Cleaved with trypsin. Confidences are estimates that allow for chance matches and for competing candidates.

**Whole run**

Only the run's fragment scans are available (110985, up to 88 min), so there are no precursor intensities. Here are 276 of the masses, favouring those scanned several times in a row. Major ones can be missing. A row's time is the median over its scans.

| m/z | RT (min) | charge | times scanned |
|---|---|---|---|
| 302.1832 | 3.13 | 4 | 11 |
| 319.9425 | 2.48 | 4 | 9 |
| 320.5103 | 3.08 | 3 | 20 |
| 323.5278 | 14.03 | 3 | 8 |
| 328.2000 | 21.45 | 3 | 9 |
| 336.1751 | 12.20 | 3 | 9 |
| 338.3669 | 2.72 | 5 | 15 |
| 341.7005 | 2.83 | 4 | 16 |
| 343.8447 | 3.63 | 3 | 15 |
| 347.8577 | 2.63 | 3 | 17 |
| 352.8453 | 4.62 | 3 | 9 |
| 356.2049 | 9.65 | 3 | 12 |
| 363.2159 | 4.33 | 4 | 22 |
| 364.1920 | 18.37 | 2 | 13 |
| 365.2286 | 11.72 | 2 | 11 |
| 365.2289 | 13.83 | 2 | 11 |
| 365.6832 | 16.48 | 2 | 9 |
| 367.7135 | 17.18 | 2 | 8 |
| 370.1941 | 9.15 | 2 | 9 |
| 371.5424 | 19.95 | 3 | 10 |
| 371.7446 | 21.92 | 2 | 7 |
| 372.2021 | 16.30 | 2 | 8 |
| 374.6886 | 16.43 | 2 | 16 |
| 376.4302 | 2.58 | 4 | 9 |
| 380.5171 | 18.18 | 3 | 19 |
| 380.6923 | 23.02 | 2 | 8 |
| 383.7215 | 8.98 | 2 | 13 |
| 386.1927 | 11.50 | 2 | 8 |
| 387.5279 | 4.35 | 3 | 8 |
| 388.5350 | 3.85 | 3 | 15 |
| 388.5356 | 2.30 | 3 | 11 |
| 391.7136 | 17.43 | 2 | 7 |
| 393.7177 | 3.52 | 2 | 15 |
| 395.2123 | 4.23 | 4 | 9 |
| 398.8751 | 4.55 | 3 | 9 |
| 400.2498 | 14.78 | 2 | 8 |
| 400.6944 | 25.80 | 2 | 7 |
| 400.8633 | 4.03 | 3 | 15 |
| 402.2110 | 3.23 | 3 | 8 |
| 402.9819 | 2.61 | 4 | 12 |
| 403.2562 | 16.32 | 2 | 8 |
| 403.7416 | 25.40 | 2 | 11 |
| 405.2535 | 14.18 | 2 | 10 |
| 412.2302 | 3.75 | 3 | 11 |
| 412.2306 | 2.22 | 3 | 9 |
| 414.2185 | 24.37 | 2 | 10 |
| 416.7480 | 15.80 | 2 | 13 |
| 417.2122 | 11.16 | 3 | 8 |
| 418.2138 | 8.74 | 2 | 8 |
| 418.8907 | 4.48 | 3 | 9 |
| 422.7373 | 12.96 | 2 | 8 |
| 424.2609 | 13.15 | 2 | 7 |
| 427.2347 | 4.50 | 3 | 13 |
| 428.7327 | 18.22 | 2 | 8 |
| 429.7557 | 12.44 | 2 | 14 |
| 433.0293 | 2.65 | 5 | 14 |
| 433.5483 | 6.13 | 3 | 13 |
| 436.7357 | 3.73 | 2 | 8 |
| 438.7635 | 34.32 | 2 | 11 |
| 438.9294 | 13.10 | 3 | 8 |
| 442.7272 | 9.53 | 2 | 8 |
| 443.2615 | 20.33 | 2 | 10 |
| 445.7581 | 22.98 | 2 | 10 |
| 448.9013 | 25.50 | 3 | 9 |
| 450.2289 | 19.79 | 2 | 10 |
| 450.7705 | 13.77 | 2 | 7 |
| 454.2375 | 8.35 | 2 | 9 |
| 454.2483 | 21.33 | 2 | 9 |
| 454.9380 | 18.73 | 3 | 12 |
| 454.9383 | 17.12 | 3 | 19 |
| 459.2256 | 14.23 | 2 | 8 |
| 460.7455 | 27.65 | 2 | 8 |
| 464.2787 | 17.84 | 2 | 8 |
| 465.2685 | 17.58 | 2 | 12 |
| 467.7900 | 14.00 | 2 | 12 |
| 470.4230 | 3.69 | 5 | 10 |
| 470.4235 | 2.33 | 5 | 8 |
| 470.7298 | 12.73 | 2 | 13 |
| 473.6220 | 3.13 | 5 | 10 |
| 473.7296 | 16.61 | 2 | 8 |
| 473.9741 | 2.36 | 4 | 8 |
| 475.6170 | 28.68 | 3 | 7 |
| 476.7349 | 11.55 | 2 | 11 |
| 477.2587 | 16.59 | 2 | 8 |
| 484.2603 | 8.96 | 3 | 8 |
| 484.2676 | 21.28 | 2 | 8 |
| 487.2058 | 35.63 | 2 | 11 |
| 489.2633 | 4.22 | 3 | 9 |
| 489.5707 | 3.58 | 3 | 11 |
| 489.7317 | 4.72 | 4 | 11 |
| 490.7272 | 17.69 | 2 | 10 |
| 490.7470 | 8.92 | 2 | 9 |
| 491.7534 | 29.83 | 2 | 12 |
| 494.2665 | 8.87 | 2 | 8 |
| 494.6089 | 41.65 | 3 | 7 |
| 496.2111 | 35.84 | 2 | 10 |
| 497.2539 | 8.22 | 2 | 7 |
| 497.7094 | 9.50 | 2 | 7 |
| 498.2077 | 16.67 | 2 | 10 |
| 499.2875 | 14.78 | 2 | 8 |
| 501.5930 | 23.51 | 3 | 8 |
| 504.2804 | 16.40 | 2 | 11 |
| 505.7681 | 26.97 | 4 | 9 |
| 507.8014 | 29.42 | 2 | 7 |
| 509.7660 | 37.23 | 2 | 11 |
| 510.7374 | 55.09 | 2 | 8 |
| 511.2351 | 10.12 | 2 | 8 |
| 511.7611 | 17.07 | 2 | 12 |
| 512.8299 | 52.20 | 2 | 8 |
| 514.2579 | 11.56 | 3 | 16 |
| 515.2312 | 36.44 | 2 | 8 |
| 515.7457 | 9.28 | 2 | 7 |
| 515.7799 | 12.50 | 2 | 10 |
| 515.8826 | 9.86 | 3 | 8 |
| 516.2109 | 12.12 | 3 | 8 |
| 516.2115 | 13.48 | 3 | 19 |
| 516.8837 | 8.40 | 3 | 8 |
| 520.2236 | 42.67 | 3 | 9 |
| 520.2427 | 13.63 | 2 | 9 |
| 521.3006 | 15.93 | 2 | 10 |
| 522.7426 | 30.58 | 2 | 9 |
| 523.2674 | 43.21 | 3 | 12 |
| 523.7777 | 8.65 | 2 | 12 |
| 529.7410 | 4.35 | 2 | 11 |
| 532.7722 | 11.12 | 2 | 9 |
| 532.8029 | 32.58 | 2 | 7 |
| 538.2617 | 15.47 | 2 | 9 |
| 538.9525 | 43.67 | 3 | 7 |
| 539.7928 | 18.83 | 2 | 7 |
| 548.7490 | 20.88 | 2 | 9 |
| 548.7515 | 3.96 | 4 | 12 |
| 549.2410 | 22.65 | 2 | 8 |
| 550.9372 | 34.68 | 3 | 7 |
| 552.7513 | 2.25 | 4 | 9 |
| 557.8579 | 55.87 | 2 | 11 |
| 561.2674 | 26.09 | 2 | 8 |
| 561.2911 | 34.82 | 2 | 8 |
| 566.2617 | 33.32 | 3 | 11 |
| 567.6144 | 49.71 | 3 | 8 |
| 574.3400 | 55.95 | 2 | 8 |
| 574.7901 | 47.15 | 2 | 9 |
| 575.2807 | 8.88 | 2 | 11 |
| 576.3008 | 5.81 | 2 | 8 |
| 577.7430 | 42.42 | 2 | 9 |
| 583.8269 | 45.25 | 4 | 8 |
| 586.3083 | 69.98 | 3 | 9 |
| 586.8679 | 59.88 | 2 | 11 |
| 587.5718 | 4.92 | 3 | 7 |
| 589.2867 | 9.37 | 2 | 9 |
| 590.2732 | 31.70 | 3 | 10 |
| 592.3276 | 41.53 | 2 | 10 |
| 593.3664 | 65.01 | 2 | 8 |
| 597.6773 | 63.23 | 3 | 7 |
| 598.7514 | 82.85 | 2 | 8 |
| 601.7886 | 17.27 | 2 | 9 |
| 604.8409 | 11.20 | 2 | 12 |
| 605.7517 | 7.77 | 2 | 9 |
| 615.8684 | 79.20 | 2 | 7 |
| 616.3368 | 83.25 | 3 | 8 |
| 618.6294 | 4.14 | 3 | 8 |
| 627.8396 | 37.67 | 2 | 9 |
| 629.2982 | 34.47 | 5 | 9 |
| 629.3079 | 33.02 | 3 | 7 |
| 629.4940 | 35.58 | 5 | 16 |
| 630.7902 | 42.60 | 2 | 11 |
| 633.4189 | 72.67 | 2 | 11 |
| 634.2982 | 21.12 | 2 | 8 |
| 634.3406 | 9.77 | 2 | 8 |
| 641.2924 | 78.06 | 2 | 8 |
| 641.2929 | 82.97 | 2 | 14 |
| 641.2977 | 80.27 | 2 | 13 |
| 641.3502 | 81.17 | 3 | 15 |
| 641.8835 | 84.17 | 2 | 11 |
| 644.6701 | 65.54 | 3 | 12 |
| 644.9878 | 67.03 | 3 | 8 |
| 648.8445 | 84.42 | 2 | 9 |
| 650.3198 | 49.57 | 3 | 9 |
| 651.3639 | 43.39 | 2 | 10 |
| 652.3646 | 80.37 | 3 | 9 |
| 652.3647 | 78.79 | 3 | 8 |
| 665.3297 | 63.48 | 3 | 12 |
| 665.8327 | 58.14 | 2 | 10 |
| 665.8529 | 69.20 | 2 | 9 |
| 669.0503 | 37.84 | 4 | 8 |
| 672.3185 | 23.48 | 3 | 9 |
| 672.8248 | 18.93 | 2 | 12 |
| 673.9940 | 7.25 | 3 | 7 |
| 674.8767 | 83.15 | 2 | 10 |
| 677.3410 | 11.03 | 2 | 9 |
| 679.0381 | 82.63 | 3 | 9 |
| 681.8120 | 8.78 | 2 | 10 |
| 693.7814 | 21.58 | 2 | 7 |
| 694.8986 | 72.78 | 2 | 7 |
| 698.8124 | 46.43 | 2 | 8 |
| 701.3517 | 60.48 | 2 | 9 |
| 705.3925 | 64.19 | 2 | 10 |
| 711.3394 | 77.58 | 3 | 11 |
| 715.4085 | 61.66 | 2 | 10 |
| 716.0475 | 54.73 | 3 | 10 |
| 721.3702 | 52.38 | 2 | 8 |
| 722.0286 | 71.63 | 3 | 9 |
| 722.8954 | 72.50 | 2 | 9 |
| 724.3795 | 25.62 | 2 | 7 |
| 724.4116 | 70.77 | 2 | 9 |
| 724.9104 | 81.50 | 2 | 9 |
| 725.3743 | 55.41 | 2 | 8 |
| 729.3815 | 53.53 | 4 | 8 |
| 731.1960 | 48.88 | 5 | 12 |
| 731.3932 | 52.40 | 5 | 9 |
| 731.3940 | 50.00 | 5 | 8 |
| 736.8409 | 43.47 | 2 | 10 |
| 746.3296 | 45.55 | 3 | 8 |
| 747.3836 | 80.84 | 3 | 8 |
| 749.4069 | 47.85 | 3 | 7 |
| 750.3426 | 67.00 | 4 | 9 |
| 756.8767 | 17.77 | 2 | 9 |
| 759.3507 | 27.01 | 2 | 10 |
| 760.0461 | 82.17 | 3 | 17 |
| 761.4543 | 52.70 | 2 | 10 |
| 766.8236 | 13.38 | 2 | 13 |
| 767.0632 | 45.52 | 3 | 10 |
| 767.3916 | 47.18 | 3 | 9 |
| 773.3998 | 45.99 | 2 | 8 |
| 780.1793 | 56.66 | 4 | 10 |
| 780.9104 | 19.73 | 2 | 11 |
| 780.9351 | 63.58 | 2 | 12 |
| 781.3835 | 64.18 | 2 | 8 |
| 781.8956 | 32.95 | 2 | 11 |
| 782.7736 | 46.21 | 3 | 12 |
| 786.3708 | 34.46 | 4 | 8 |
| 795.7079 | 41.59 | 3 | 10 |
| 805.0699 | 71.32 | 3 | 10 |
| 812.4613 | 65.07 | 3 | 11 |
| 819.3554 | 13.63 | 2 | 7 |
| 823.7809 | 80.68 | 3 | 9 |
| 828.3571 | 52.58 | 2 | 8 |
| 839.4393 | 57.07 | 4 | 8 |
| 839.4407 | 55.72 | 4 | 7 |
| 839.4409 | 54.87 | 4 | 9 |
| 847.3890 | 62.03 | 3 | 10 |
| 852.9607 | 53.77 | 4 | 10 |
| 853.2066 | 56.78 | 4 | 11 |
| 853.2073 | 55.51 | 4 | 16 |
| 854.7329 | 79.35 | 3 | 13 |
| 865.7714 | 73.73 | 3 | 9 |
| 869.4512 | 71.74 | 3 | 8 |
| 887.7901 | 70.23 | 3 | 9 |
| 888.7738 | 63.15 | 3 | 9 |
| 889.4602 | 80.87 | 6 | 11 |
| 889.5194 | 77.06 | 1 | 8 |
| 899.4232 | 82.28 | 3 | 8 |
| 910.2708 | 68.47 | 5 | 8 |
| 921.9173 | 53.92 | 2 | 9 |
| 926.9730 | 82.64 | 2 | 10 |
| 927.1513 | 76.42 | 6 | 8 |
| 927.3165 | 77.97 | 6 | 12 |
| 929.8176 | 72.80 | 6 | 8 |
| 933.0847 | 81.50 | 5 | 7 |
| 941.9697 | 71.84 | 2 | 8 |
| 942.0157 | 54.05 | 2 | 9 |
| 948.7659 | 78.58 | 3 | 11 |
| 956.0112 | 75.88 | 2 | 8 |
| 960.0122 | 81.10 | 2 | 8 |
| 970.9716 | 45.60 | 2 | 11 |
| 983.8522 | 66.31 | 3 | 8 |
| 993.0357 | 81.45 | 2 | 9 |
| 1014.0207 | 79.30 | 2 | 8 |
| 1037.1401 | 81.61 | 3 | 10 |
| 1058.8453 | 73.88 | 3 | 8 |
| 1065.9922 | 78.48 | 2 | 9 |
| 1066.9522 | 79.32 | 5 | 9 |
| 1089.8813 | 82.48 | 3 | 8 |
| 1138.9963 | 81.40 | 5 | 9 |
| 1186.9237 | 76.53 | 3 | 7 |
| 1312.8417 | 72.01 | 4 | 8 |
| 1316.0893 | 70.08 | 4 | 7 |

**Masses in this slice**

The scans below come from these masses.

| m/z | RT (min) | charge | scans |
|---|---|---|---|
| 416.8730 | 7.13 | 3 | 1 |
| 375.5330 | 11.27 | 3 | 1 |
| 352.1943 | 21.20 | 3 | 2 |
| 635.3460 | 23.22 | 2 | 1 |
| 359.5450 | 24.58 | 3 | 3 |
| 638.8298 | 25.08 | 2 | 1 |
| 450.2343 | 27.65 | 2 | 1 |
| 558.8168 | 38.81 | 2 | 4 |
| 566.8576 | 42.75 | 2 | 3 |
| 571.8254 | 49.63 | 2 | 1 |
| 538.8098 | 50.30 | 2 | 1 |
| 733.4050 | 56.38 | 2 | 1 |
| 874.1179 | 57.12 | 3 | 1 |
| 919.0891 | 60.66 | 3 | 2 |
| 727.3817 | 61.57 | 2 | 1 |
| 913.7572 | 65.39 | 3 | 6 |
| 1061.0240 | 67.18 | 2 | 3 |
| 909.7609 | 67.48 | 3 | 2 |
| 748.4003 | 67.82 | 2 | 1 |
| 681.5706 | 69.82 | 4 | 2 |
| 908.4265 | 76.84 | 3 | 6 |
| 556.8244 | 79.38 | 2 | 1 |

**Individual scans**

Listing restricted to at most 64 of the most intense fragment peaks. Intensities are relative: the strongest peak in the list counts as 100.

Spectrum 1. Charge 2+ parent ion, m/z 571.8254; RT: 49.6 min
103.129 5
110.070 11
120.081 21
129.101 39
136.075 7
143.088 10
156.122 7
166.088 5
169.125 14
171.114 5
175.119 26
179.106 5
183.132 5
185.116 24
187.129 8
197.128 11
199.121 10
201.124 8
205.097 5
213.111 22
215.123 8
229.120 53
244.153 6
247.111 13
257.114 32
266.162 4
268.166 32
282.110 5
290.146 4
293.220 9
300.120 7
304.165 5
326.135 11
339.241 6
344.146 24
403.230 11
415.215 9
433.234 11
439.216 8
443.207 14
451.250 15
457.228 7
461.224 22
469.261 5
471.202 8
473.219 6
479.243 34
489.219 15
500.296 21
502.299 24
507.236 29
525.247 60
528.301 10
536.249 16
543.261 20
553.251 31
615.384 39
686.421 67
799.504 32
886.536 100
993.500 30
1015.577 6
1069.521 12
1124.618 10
Call: [+26.0157]-TESLALVIDR
Match probability: 85%
Assigned peaks: 886.536 [y8], 686.421 [y6], 229.120 [a2], 615.384 [y5], 799.504 [y7], 257.114 [b2], 175.119 [y1], 344.146 [b3], 502.299 [y4], 326.135 [b3-18], 403.230 [y3], 439.216 [b4-18], 457.228 [b4], 1015.577 [y9], 290.146 [y2]

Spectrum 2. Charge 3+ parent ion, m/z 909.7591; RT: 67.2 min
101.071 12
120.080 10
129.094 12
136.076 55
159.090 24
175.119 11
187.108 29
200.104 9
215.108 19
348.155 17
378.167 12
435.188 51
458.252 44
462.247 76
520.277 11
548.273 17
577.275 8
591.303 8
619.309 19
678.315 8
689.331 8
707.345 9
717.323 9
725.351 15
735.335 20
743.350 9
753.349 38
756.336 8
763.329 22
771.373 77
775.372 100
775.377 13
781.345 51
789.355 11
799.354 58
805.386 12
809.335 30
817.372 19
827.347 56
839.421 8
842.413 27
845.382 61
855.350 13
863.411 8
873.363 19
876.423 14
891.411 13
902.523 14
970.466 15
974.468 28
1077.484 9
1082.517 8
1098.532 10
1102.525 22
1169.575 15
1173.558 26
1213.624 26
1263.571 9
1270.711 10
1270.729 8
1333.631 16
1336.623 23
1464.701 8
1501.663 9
Call: DVYGIAWASNWQYAQQAPTDPW[+3.9949]R
Match probability: 85%
Assigned peaks: 775.372 [y6], 462.247 [y3], 136.076 [immonium Y], 435.188 [b4], 187.108 [a2], 974.468 [y8], 1173.558 [y10], 159.090 [immonium W], 1336.623 [y11], 1102.525 [y9], 817.372 [y13-17^2], 619.309 [b6], 548.273 [b5], 876.423 [b8], 805.386 [b7], 378.167 [b3], 101.071 [immonium Q], 175.119 [y1], 520.277 [a5], 200.104 [internal-AQ], 1263.571 [b11], 1077.484 [b10], 1464.701 [y12], 678.315 [y5], 577.275 [y4]

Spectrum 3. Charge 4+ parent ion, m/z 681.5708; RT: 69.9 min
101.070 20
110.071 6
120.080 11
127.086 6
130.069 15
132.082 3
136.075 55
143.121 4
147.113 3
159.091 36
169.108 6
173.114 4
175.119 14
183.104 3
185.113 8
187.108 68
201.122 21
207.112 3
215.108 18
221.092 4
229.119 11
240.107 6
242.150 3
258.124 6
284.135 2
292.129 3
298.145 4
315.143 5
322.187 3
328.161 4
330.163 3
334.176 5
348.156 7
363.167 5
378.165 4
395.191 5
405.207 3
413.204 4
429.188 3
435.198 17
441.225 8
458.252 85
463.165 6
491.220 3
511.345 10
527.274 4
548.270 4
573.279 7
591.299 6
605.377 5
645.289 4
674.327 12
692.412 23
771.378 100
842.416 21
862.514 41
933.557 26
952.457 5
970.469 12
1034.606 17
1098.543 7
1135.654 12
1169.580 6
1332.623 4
Against scan 2, the neutral mass is about 4.00 Da lighter. Recurring here: that scan's b3, b5 and y1. Shifted by that mass: that scan's y3 to 458.252, y4 to 573.279, y5 to 674.327, y6 to 771.378, y8 to 970.469.
Call: DVYGIAWASNWQYAQQAPTDPWR
Match probability: 99%
Assigned peaks: 771.378 [y6], 458.252 [y3], 187.108 [a2], 136.075 [immonium Y], 159.091 [immonium W], 842.416 [y7], 101.070 [immonium Q], 175.119 [y1], 970.469 [y8], 674.327 [y5], 441.225 [y3-17], 1098.543 [y9], 573.279 [y4], 258.124 [internal-AW], 1169.580 [y10], 952.457 [y8-18], 315.143 [internal-WQ], 363.167 [internal-QYA], 334.176 [internal-YGI], 548.270 [b5], 221.092 [internal-YG], 378.165 [b3], 413.204 [y7-17^2], 1332.623 [y11], 328.161 [internal-AQQ], 292.129 [internal-QY], 429.188 [internal-NWQ], 242.150 [internal-GIA]

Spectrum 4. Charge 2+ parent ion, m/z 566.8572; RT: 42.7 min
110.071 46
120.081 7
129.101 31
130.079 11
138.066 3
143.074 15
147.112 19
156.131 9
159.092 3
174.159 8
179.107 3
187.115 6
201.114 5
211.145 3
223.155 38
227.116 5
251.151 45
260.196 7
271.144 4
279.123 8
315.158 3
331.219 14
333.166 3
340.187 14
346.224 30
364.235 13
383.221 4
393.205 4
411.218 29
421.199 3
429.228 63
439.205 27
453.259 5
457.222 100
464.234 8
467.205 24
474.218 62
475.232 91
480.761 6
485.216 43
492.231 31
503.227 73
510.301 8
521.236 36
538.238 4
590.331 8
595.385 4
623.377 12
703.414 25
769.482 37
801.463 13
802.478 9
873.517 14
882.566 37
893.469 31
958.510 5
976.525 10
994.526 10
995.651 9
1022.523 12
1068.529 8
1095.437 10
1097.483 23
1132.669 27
Call: HLLPELVALK
Match probability: 99%
Assigned peaks: 110.071 [immonium H], 251.151 [b2], 223.155 [a2], 769.482 [y7], 882.566 [y8], 129.101 [y1-18], 346.224 [b3-18], 703.414 [b6], 147.112 [y1], 873.517 [b8], 340.187 [internal-LPE], 364.235 [b3], 623.377 [internal-PELVAL], 995.651 [y9], 802.478 [b7], 590.331 [b5], 260.196 [y2]

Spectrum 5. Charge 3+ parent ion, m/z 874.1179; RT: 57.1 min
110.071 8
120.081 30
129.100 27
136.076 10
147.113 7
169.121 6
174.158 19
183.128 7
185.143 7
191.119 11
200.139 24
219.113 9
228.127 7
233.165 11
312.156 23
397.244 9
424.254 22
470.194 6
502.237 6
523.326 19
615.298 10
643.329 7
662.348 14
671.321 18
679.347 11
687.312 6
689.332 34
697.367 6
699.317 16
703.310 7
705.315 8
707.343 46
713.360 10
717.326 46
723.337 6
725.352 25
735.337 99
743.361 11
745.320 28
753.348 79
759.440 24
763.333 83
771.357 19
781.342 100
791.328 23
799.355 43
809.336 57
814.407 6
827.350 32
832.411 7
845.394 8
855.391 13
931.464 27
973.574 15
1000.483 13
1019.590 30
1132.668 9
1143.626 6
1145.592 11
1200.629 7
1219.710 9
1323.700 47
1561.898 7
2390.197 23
Call: AFAGDQNKVPENESLFLETLQLR as its M+1 isotope
Match probability: 85%
Close rivals: AFAGDQNKVPEN[+0.9840]ESLFLETLQLR (confidence 5%)
Assigned peaks, taking the likeliest candidate: 735.337 [b14-18^2], 1019.590 [y8], 120.081 [immonium F], 931.464 [b9], 759.440 [y6], 191.119 [a2], 1132.668 [y9], 219.113 [b2], 1219.710 [y10]

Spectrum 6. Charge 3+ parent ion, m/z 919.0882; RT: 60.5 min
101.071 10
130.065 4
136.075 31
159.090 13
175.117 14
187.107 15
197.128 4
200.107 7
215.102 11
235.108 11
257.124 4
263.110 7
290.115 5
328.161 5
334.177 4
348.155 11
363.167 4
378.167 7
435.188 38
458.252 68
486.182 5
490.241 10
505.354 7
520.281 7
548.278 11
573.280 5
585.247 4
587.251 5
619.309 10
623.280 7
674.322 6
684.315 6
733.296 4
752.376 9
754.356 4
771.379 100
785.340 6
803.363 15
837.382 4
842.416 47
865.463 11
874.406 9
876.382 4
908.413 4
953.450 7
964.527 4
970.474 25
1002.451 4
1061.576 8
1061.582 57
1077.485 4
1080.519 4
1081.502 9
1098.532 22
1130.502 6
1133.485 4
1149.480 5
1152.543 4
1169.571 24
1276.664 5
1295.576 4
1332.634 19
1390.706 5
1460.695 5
Compared with scan 3, this peptide measures about 31.99 Da heavier. The peaks in common include scan 3's y4, y5, y6, y7, y8, y9, y10 and y11.
Call: DVYGIAW[+31.9898]ASNWQYAQQAPTDPWR
Match probability: 90%
Assigned peaks: 771.379 [y6], 458.252 [y3], 842.416 [y7], 435.188 [b4], 136.075 [immonium Y], 970.474 [y8], 1169.571 [y10], 1098.532 [y9], 1332.634 [y11], 187.107 [a2], 175.117 [y1], 159.090 [immonium W], 235.108 [internal-YA], 548.278 [b5], 215.102 [b2], 619.309 [b6], 101.071 [immonium Q], 1081.502 [y9-17], 953.450 [y8-17], 378.167 [b3], 674.322 [y5], 573.280 [y4], 290.115 [internal-AW[+31.9898]], 1460.695 [y12], 328.161 [internal-AQQ], 837.382 [b7], 1295.576 [b11], 257.124 [internal-QQ], 363.167 [internal-QYA], 754.356 [y6-17], 334.177 [internal-YGI], 1080.519 [y9-18], 908.413 [b8], 1152.543 [y10-17]

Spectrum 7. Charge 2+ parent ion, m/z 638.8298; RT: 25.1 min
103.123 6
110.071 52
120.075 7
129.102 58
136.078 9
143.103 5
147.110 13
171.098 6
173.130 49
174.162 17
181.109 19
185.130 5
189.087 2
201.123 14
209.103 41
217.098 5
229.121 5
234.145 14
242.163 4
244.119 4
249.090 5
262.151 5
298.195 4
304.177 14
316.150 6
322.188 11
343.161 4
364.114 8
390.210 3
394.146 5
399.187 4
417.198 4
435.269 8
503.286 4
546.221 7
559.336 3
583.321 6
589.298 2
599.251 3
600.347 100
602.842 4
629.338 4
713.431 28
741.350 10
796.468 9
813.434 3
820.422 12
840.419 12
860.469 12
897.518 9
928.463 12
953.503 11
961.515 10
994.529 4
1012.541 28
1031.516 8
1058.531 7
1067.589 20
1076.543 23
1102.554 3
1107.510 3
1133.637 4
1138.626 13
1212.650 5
Call: SIDTM[+15.9949]IPLQSR
Match probability: 99%
Assigned peaks: 600.347 [y5], 173.130 [a2], 713.431 [y6], 1012.541 [y9-64], 1076.543 [y9], 201.123 [b2], 860.469 [y7], 961.515 [y8], 897.518 [y8-64], 796.468 [y7-64], 1058.531 [y9-18], 546.221 [b5-18], 583.321 [y5-17], 316.150 [b3], 262.151 [y2], 417.198 [b4], 399.187 [b4-18], 390.210 [y3], 1102.554 [b10]

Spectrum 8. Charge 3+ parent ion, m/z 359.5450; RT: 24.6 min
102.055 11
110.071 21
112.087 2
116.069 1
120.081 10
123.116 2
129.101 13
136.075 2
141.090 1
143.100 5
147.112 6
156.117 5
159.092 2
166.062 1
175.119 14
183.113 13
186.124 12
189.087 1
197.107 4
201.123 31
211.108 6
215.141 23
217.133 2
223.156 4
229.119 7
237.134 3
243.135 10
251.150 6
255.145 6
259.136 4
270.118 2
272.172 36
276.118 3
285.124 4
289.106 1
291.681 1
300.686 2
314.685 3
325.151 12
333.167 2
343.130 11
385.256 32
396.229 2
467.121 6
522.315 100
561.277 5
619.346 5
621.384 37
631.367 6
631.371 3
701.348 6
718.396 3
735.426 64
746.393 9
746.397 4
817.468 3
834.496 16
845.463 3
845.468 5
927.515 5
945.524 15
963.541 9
Call: LEVNVHLPR
Match probability: 99%
Assigned peaks: 522.315 [y4], 735.426 [y6], 621.384 [y5], 272.172 [y2], 385.256 [y3], 201.123 [internal-EV-28], 215.141 [a2], 110.071 [immonium H], 834.496 [y7], 945.524 [y8-18], 175.119 [y1], 102.055 [immonium E], 243.135 [b2], 963.541 [y8], 229.119 [internal-EV], 211.108 [internal-EV-18], 255.145 [y2-17], 251.150 [internal-HL], 223.156 [internal-HL-28], 817.468 [y7-17], 718.396 [y6-17], 237.134 [internal-VH], 112.087 [immonium R-17]

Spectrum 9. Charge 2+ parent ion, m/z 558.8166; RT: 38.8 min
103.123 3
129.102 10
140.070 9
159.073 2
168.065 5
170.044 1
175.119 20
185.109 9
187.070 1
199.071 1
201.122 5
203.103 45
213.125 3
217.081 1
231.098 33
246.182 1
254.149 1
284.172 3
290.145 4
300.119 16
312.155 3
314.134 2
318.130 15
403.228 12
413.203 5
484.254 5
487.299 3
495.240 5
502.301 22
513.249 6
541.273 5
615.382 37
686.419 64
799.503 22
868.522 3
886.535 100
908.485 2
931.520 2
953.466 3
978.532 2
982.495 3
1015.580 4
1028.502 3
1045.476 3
Against scan 1, this peptide measures about 26.02 Da lighter. The peaks in common include scan 1's y2, y3, y4, y5, y6, y7, y8 and y9. Moved by the same mass: scan 1's b2 to 231.098, b3 to 318.130.
Call: TESLALVIDR
Match probability: 99%
Assigned peaks: 886.535 [y8], 686.419 [y6], 203.103 [a2], 615.382 [y5], 231.098 [b2], 502.301 [y4], 799.503 [y7], 175.119 [y1], 300.119 [b3-18], 318.130 [b3], 403.228 [y3], 413.203 [b4-18], 201.122 [internal-SL], 1015.580 [y9], 290.145 [y2], 868.522 [y8-18], 199.071 [internal-ES-18], 217.081 [internal-ES]

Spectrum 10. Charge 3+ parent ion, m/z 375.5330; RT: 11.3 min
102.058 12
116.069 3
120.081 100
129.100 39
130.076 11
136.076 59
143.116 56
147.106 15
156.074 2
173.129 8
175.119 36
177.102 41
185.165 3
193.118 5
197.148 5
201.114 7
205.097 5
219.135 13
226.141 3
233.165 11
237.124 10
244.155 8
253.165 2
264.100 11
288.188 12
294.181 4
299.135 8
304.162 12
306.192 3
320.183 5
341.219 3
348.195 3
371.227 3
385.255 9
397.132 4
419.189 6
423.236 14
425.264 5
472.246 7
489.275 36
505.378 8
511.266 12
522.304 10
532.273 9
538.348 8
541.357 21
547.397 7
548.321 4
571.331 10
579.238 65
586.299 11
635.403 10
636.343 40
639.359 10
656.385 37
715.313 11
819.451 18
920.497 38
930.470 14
Call: GFTYN[+0.9840]RPLR
Match probability: 99%
Assigned peaks: 120.081 [immonium F], 136.076 [immonium Y], 177.102 [a2], 920.497 [y7], 656.385 [y5], 175.119 [y1], 541.357 [y4], 819.451 [y6], 639.359 [y5-17], 385.255 [y3], 320.183 [y5-17^2], 205.097 [b2]

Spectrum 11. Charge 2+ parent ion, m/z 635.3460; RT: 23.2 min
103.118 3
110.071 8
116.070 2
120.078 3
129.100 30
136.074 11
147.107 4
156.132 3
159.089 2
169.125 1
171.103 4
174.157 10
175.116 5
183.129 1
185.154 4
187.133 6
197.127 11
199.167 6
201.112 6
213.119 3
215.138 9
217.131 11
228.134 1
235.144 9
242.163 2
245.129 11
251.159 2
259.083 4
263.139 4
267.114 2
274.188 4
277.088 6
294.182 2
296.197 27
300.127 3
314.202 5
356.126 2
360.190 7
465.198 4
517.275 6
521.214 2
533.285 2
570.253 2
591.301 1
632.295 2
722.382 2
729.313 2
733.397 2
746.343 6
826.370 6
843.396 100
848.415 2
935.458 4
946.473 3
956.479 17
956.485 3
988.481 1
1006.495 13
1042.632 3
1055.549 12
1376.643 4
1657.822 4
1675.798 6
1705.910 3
Call: LTVLPNDNEVR
Match probability: 99%
Assigned peaks: 843.396 [y7], 296.197 [b3-18], 956.479 [y8], 1055.549 [y9], 197.127 [b2-18], 215.138 [b2], 517.275 [y4], 746.343 [y6], 826.370 [y7-17], 314.202 [b3], 175.116 [y1], 274.188 [y2], 632.295 [y5], 729.313 [y6-17]

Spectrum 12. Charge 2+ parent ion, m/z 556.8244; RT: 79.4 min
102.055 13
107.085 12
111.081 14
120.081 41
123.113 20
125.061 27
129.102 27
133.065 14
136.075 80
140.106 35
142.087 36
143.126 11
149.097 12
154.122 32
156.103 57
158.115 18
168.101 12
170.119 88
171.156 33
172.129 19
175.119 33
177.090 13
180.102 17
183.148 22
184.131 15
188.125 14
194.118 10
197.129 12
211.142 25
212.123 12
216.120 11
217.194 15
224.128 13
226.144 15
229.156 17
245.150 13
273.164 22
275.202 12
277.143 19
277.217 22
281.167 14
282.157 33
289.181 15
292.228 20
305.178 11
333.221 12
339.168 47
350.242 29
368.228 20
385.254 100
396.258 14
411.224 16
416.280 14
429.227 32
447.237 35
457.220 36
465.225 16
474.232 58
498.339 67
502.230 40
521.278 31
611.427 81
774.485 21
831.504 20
Call: [-17.0265]-QGLGYLLPLR
Match probability: 75%
Assigned peaks: 385.254 [y3], 611.427 [y5], 136.075 [immonium Y], 498.339 [y4], 474.232 [a5], 339.168 [b4], 502.230 [b5], 175.119 [y1], 774.485 [y6], 831.504 [y7], 368.228 [y3-17]

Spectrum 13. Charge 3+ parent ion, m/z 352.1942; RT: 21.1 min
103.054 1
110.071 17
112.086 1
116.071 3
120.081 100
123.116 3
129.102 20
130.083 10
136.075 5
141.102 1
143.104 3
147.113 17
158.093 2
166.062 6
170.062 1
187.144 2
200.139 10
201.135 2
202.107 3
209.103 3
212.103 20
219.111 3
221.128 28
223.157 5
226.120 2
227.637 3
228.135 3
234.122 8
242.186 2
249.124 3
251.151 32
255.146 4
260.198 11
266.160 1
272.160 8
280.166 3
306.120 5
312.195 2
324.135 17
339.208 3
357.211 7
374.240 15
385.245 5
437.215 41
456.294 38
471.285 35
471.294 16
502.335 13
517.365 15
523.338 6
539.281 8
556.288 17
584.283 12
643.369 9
Call: LHADFPNLK
Match probability: 99%
Assigned peaks: 120.081 [immonium F], 437.215 [b4], 251.151 [b2], 212.103 [internal-PN], 129.102 [y1-18], 147.113 [y1], 556.288 [a5], 110.071 [immonium H], 471.294 [y4], 374.240 [y3], 584.283 [b5], 260.198 [y2], 200.139 [internal-NL-28], 357.211 [y3-17], 223.157 [a2], 209.103 [internal-HA], 228.135 [internal-NL], 227.637 [y4-17^2], 219.111 [b4^2], 242.186 [y2-18]

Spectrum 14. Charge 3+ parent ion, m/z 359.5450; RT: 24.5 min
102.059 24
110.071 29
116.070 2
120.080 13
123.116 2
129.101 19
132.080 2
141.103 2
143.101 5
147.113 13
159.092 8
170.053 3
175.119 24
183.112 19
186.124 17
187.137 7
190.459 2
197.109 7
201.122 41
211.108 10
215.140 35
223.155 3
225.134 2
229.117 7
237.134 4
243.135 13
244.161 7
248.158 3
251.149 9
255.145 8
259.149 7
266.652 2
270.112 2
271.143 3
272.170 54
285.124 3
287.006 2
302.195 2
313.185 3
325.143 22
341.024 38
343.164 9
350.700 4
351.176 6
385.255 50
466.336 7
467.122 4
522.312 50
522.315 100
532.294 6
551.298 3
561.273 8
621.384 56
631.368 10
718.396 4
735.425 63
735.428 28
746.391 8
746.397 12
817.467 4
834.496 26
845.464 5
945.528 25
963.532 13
The same precursor as scan 8 and at about the same time. Recurring here: scan 8's y1, y2, y3, y4, y5, y6, y7 and y8.
Call: LEVNVHLPR
Match probability: 99%
Assigned peaks: 522.315 [y4], 735.425 [y6], 621.384 [y5], 272.170 [y2], 385.255 [y3], 201.122 [internal-EV-28], 215.140 [a2], 110.071 [immonium H], 834.496 [y7], 945.528 [y8-18], 175.119 [y1], 243.135 [b2], 963.532 [y8], 211.108 [internal-EV-18], 343.164 [internal-EVN], 251.149 [internal-HL], 255.145 [y2-17], 229.117 [internal-EV], 351.176 [internal-NVH], 718.396 [y6-17], 237.134 [internal-VH], 817.467 [y7-17], 313.185 [internal-VNV], 223.155 [internal-HL-28]

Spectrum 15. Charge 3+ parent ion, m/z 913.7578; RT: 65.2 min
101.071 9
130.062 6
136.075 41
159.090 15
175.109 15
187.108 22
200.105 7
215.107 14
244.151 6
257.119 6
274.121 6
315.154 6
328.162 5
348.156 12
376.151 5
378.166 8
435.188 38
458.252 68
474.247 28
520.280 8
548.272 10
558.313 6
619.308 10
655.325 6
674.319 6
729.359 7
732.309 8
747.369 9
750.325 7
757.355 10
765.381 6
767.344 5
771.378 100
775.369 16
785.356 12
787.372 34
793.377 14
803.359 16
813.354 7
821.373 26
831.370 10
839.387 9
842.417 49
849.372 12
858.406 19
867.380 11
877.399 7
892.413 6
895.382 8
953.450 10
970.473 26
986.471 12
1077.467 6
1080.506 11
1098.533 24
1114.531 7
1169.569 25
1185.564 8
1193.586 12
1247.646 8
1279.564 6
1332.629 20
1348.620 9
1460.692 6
Compared with scan 3, this peptide measures about 16.00 Da heavier. Recurring here: that scan's y3, y5, y6, y7, y8, y9, y10 and y11.
Call: DVYGIAW[+15.9949]ASNWQYAQQAPTDPWR
Match probability: 65%
Close rivals: DVYGIAWASNW[+15.9949]QYAQQAPTDPWR (confidence 20%)
Assigned peaks, taking the likeliest candidate: 771.378 [y6], 458.252 [y3], 842.417 [y7], 136.075 [immonium Y], 435.188 [b4], 970.473 [y8], 821.373 [b7], 1169.569 [y10], 1098.533 [y9], 187.108 [a2], 1332.629 [y11], 159.090 [immonium W], 548.272 [b5], 953.450 [y8-17], 619.308 [b6], 101.071 [immonium Q], 378.166 [b3], 520.280 [a5], 200.105 [internal-AQ], 674.319 [y5], 1460.692 [y12], 274.121 [internal-AW[+15.9949]], 1279.564 [b11], 892.413 [b8], 328.162 [internal-AQQ]

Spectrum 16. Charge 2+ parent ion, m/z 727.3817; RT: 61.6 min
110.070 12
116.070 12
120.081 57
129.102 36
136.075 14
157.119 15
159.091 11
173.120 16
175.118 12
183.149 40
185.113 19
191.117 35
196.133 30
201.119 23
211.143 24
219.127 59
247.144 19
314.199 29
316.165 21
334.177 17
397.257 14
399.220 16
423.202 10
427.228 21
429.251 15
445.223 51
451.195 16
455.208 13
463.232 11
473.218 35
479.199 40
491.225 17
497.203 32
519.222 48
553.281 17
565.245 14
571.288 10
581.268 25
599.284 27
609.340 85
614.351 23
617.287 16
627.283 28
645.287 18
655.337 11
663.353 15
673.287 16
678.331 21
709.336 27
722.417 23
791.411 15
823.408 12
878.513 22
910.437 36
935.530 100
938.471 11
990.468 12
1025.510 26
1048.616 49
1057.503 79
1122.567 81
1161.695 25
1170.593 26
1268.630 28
Call: AFLPSFILSDESK
Match probability: 99%
Assigned peaks: 1122.567 [y10], 120.081 [immonium F], 129.102 [y1-18], 191.117 [a2], 1025.510 [y9], 678.331 [y6], 553.281 [y10-17^2], 429.251 [b4], 663.353 [b6], 791.411 [y7], 565.245 [y5], 938.471 [y8]

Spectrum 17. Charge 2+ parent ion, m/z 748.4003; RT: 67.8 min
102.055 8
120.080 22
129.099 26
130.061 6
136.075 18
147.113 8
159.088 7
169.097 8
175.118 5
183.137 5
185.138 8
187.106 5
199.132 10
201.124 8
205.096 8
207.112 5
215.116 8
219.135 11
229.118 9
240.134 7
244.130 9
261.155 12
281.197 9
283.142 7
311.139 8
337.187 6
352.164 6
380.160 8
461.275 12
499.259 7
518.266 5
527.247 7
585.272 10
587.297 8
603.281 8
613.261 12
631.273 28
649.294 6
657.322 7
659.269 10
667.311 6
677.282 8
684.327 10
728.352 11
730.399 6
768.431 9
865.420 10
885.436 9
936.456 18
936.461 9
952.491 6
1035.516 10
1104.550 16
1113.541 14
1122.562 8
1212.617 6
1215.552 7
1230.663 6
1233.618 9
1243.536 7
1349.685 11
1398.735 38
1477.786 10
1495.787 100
Call: PPAAYLDHAVSLNK
Match probability: 99%
Assigned peaks: 1495.787 [prec], 1398.735 [y13], 936.456 [b9], 136.075 [immonium Y], 1104.550 [b11-18], 261.155 [y2], 461.275 [y4], 1349.685 [b13], 1035.516 [b10], 865.420 [b8], 768.431 [y7], 244.130 [y2-17], 1122.562 [b11], 147.113 [y1], 240.134 [internal-PAA], 337.187 [b4], 518.266 [b10^2]

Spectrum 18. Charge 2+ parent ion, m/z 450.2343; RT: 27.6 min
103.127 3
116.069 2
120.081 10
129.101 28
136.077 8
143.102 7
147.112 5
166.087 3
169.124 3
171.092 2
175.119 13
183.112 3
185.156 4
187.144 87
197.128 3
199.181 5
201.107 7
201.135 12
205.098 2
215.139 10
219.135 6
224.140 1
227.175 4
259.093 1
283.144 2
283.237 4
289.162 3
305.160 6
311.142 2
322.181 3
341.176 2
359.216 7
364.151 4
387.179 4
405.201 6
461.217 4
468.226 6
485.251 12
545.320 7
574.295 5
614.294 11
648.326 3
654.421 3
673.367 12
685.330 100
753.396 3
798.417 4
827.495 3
Call: TIAEYFR
Match probability: 50%
Close rivals: TLAEYFR (confidence 50%)
Assigned peaks, taking the likeliest candidate: 685.330 [y5], 187.144 [a2], 175.119 [y1], 485.251 [y3], 614.294 [y4], 215.139 [b2], 120.081 [immonium F], 136.077 [immonium Y], 305.160 [y2-17], 468.226 [y3-17], 364.151 [internal-AEY], 798.417 [y6], 197.128 [b2-18]

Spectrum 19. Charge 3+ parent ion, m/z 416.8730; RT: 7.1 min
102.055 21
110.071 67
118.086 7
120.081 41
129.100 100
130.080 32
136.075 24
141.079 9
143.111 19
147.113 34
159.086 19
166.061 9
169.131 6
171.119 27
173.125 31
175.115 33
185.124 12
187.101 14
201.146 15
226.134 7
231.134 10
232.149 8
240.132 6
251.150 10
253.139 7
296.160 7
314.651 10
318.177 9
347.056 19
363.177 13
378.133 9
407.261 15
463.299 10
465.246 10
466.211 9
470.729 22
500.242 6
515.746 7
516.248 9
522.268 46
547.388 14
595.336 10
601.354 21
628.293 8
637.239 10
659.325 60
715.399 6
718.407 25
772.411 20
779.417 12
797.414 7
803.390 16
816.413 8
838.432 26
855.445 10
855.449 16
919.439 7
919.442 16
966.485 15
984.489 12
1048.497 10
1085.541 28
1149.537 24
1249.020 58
Call: VTEM[+15.9949]IHGFGGGK
Match probability: 99%
Assigned peaks: 110.071 [immonium H], 659.325 [y7], 522.268 [y6], 120.081 [immonium F], 147.113 [y1], 1085.541 [y11-64], 1149.537 [y11], 102.055 [immonium E], 772.411 [y8], 855.449 [y9-64], 919.442 [y9], 984.489 [y10-64], 1048.497 [y10], 465.246 [y5], 378.133 [internal-TEM[+15.9949]], 318.177 [y4], 515.746 [y10-18^2]

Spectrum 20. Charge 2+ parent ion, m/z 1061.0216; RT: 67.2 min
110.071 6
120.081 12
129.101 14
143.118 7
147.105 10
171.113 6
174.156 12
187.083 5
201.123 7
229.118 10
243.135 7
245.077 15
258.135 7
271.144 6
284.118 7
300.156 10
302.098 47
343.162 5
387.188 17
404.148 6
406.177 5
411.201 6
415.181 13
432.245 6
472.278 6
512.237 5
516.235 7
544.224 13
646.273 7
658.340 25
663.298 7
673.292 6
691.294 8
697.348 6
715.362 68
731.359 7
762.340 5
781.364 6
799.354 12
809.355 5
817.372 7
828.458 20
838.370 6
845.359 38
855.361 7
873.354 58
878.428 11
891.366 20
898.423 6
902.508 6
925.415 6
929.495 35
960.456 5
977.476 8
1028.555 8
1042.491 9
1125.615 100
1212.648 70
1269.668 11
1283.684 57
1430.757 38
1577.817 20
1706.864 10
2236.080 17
Call: DEGIEFFASPVTLGPEGVEK
Match probability: 99%
Assigned peaks: 1125.615 [y11], 1212.648 [y12], 715.362 [y7], 1283.684 [y13], 302.098 [b3], 1430.757 [y14], 929.495 [y9], 658.340 [y6], 1577.817 [y15], 387.188 [a4], 245.077 [b2], 129.101 [y1-18], 415.181 [b4], 544.224 [b5], 120.081 [immonium F], 300.156 [internal-EGI], 229.118 [internal-VE], 1706.864 [y16], 1028.555 [y10], 691.294 [b6], 663.298 [a6], 143.118 [internal-GI-28], 201.123 [internal-VT], 243.135 [internal-IE], 838.370 [b7], 171.113 [internal-GI], 432.245 [y4], 697.348 [y7-18], 512.237 [internal-PEGVE]

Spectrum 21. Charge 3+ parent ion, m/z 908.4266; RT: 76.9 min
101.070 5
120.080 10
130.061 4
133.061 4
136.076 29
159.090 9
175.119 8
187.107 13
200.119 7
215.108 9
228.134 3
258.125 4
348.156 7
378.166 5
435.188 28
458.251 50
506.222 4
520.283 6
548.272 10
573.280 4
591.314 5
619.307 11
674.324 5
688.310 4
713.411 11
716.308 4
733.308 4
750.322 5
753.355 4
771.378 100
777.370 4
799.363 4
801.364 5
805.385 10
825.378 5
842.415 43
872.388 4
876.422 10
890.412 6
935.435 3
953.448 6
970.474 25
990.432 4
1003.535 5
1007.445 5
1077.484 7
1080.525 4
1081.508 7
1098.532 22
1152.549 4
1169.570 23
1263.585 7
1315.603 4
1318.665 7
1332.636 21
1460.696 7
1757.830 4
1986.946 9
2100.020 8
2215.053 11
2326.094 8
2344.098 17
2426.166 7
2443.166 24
Same neutral mass as scan 3, in a different charge state, but 7 min later. Shared peaks include that scan's y4, y5, y6, y7, y8, y9, y10 and y11.
Call: DVYGIAWASNWQYAQQAPTDPWR
Match probability: 99%
Assigned peaks: 771.378 [y6], 458.251 [y3], 842.415 [y7], 136.076 [immonium Y], 435.188 [b4], 970.474 [y8], 1169.570 [y10], 1098.532 [y9], 1332.636 [y11], 187.107 [a2], 619.307 [b6], 548.272 [b5], 805.385 [b7], 876.422 [b8], 159.090 [immonium W], 175.119 [y1], 1263.585 [b11], 1460.696 [y12], 1081.508 [y9-17], 953.448 [y8-17], 101.070 [immonium Q], 825.378 [y7-17], 591.314 [a6], 378.166 [b3], 674.324 [y5], 1315.603 [y11-17], 1080.525 [y9-18], 573.280 [y4], 258.125 [internal-AW], 872.388 [y14-17^2], 1152.549 [y10-17]

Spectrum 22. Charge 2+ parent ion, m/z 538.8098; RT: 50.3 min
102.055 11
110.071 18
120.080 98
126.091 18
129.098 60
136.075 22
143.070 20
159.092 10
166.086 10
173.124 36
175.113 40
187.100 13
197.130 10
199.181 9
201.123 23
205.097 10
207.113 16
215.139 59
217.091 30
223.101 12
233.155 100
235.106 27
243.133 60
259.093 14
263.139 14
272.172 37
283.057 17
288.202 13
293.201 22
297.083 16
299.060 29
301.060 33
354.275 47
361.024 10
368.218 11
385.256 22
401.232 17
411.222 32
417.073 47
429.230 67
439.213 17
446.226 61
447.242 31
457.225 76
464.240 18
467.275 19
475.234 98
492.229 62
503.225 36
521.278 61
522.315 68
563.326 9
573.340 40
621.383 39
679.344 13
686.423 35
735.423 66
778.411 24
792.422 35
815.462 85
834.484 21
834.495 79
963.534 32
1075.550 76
The same neutral mass as scan 8, in a different charge state, but 26 min later. The peaks in common include scan 8's b2, y2, y3, y4, y5, y6, y7 and y8.
Call: LEVNVHLPR
Match probability: 90%
Assigned peaks: 834.495 [y7], 522.315 [y4], 735.423 [y6], 243.133 [b2], 215.139 [a2], 621.383 [y5], 272.172 [y2], 963.534 [y8], 385.256 [y3], 110.071 [immonium H], 102.055 [immonium E], 368.218 [y6^2]

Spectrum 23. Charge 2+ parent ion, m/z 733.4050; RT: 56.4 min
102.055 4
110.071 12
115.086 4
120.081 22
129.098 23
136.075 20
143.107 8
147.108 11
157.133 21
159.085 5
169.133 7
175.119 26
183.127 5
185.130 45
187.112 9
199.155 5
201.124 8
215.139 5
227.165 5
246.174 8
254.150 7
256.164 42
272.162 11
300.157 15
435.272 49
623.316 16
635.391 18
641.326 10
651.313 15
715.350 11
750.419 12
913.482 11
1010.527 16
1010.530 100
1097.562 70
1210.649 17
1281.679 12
Call: LAALSPYDYLIAR
Match probability: 99%
Assigned peaks: 1010.530 [y8], 1097.562 [y9], 185.130 [b2], 256.164 [b3], 175.119 [y1], 157.133 [a2], 136.075 [immonium Y], 635.391 [y5], 1210.649 [y10], 750.419 [y6], 1281.679 [y11], 913.482 [y7], 272.162 [internal-ALS], 201.124 [internal-LS], 254.150 [internal-ALS-18]

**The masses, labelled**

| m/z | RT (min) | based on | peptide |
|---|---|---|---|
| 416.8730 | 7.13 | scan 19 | VTEM[+15.9949]IHGFGGGK |
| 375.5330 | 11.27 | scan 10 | GFTYN[+0.9840]RPLR |
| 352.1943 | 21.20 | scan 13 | LHADFPNLK |
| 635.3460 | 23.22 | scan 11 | LTVLPNDNEVR |
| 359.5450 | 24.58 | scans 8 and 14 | LEVNVHLPR |
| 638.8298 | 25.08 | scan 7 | SIDTM[+15.9949]IPLQSR |
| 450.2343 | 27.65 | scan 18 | TIAEYFR (I or L uncertain) |
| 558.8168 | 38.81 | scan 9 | TESLALVIDR |
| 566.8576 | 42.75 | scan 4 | HLLPELVALK |
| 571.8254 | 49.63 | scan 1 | [+26.0157]-TESLALVIDR |
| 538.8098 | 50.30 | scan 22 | LEVNVHLPR |
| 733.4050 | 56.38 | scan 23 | LAALSPYDYLIAR |
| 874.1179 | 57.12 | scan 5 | AFAGDQNKVPENESLFLETLQLR as its M+1 isotope |
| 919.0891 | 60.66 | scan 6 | DVYGIAW[+31.9898]ASNWQYAQQAPTDPWR |
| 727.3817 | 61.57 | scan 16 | AFLPSFILSDESK |
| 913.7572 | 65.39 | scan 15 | DVYGIAW[+15.9949]ASNWQYAQQAPTDPWR (site uncertain) |
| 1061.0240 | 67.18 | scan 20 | DEGIEFFASPVTLGPEGVEK |
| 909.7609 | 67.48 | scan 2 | DVYGIAWASNWQYAQQAPTDPW[+3.9949]R |
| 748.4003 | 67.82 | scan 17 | PPAAYLDHAVSLNK |
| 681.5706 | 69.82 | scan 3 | DVYGIAWASNWQYAQQAPTDPWR |
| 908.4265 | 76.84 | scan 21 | DVYGIAWASNWQYAQQAPTDPWR |
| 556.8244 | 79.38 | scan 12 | [-17.0265]-QGLGYLLPLR (uncertain) |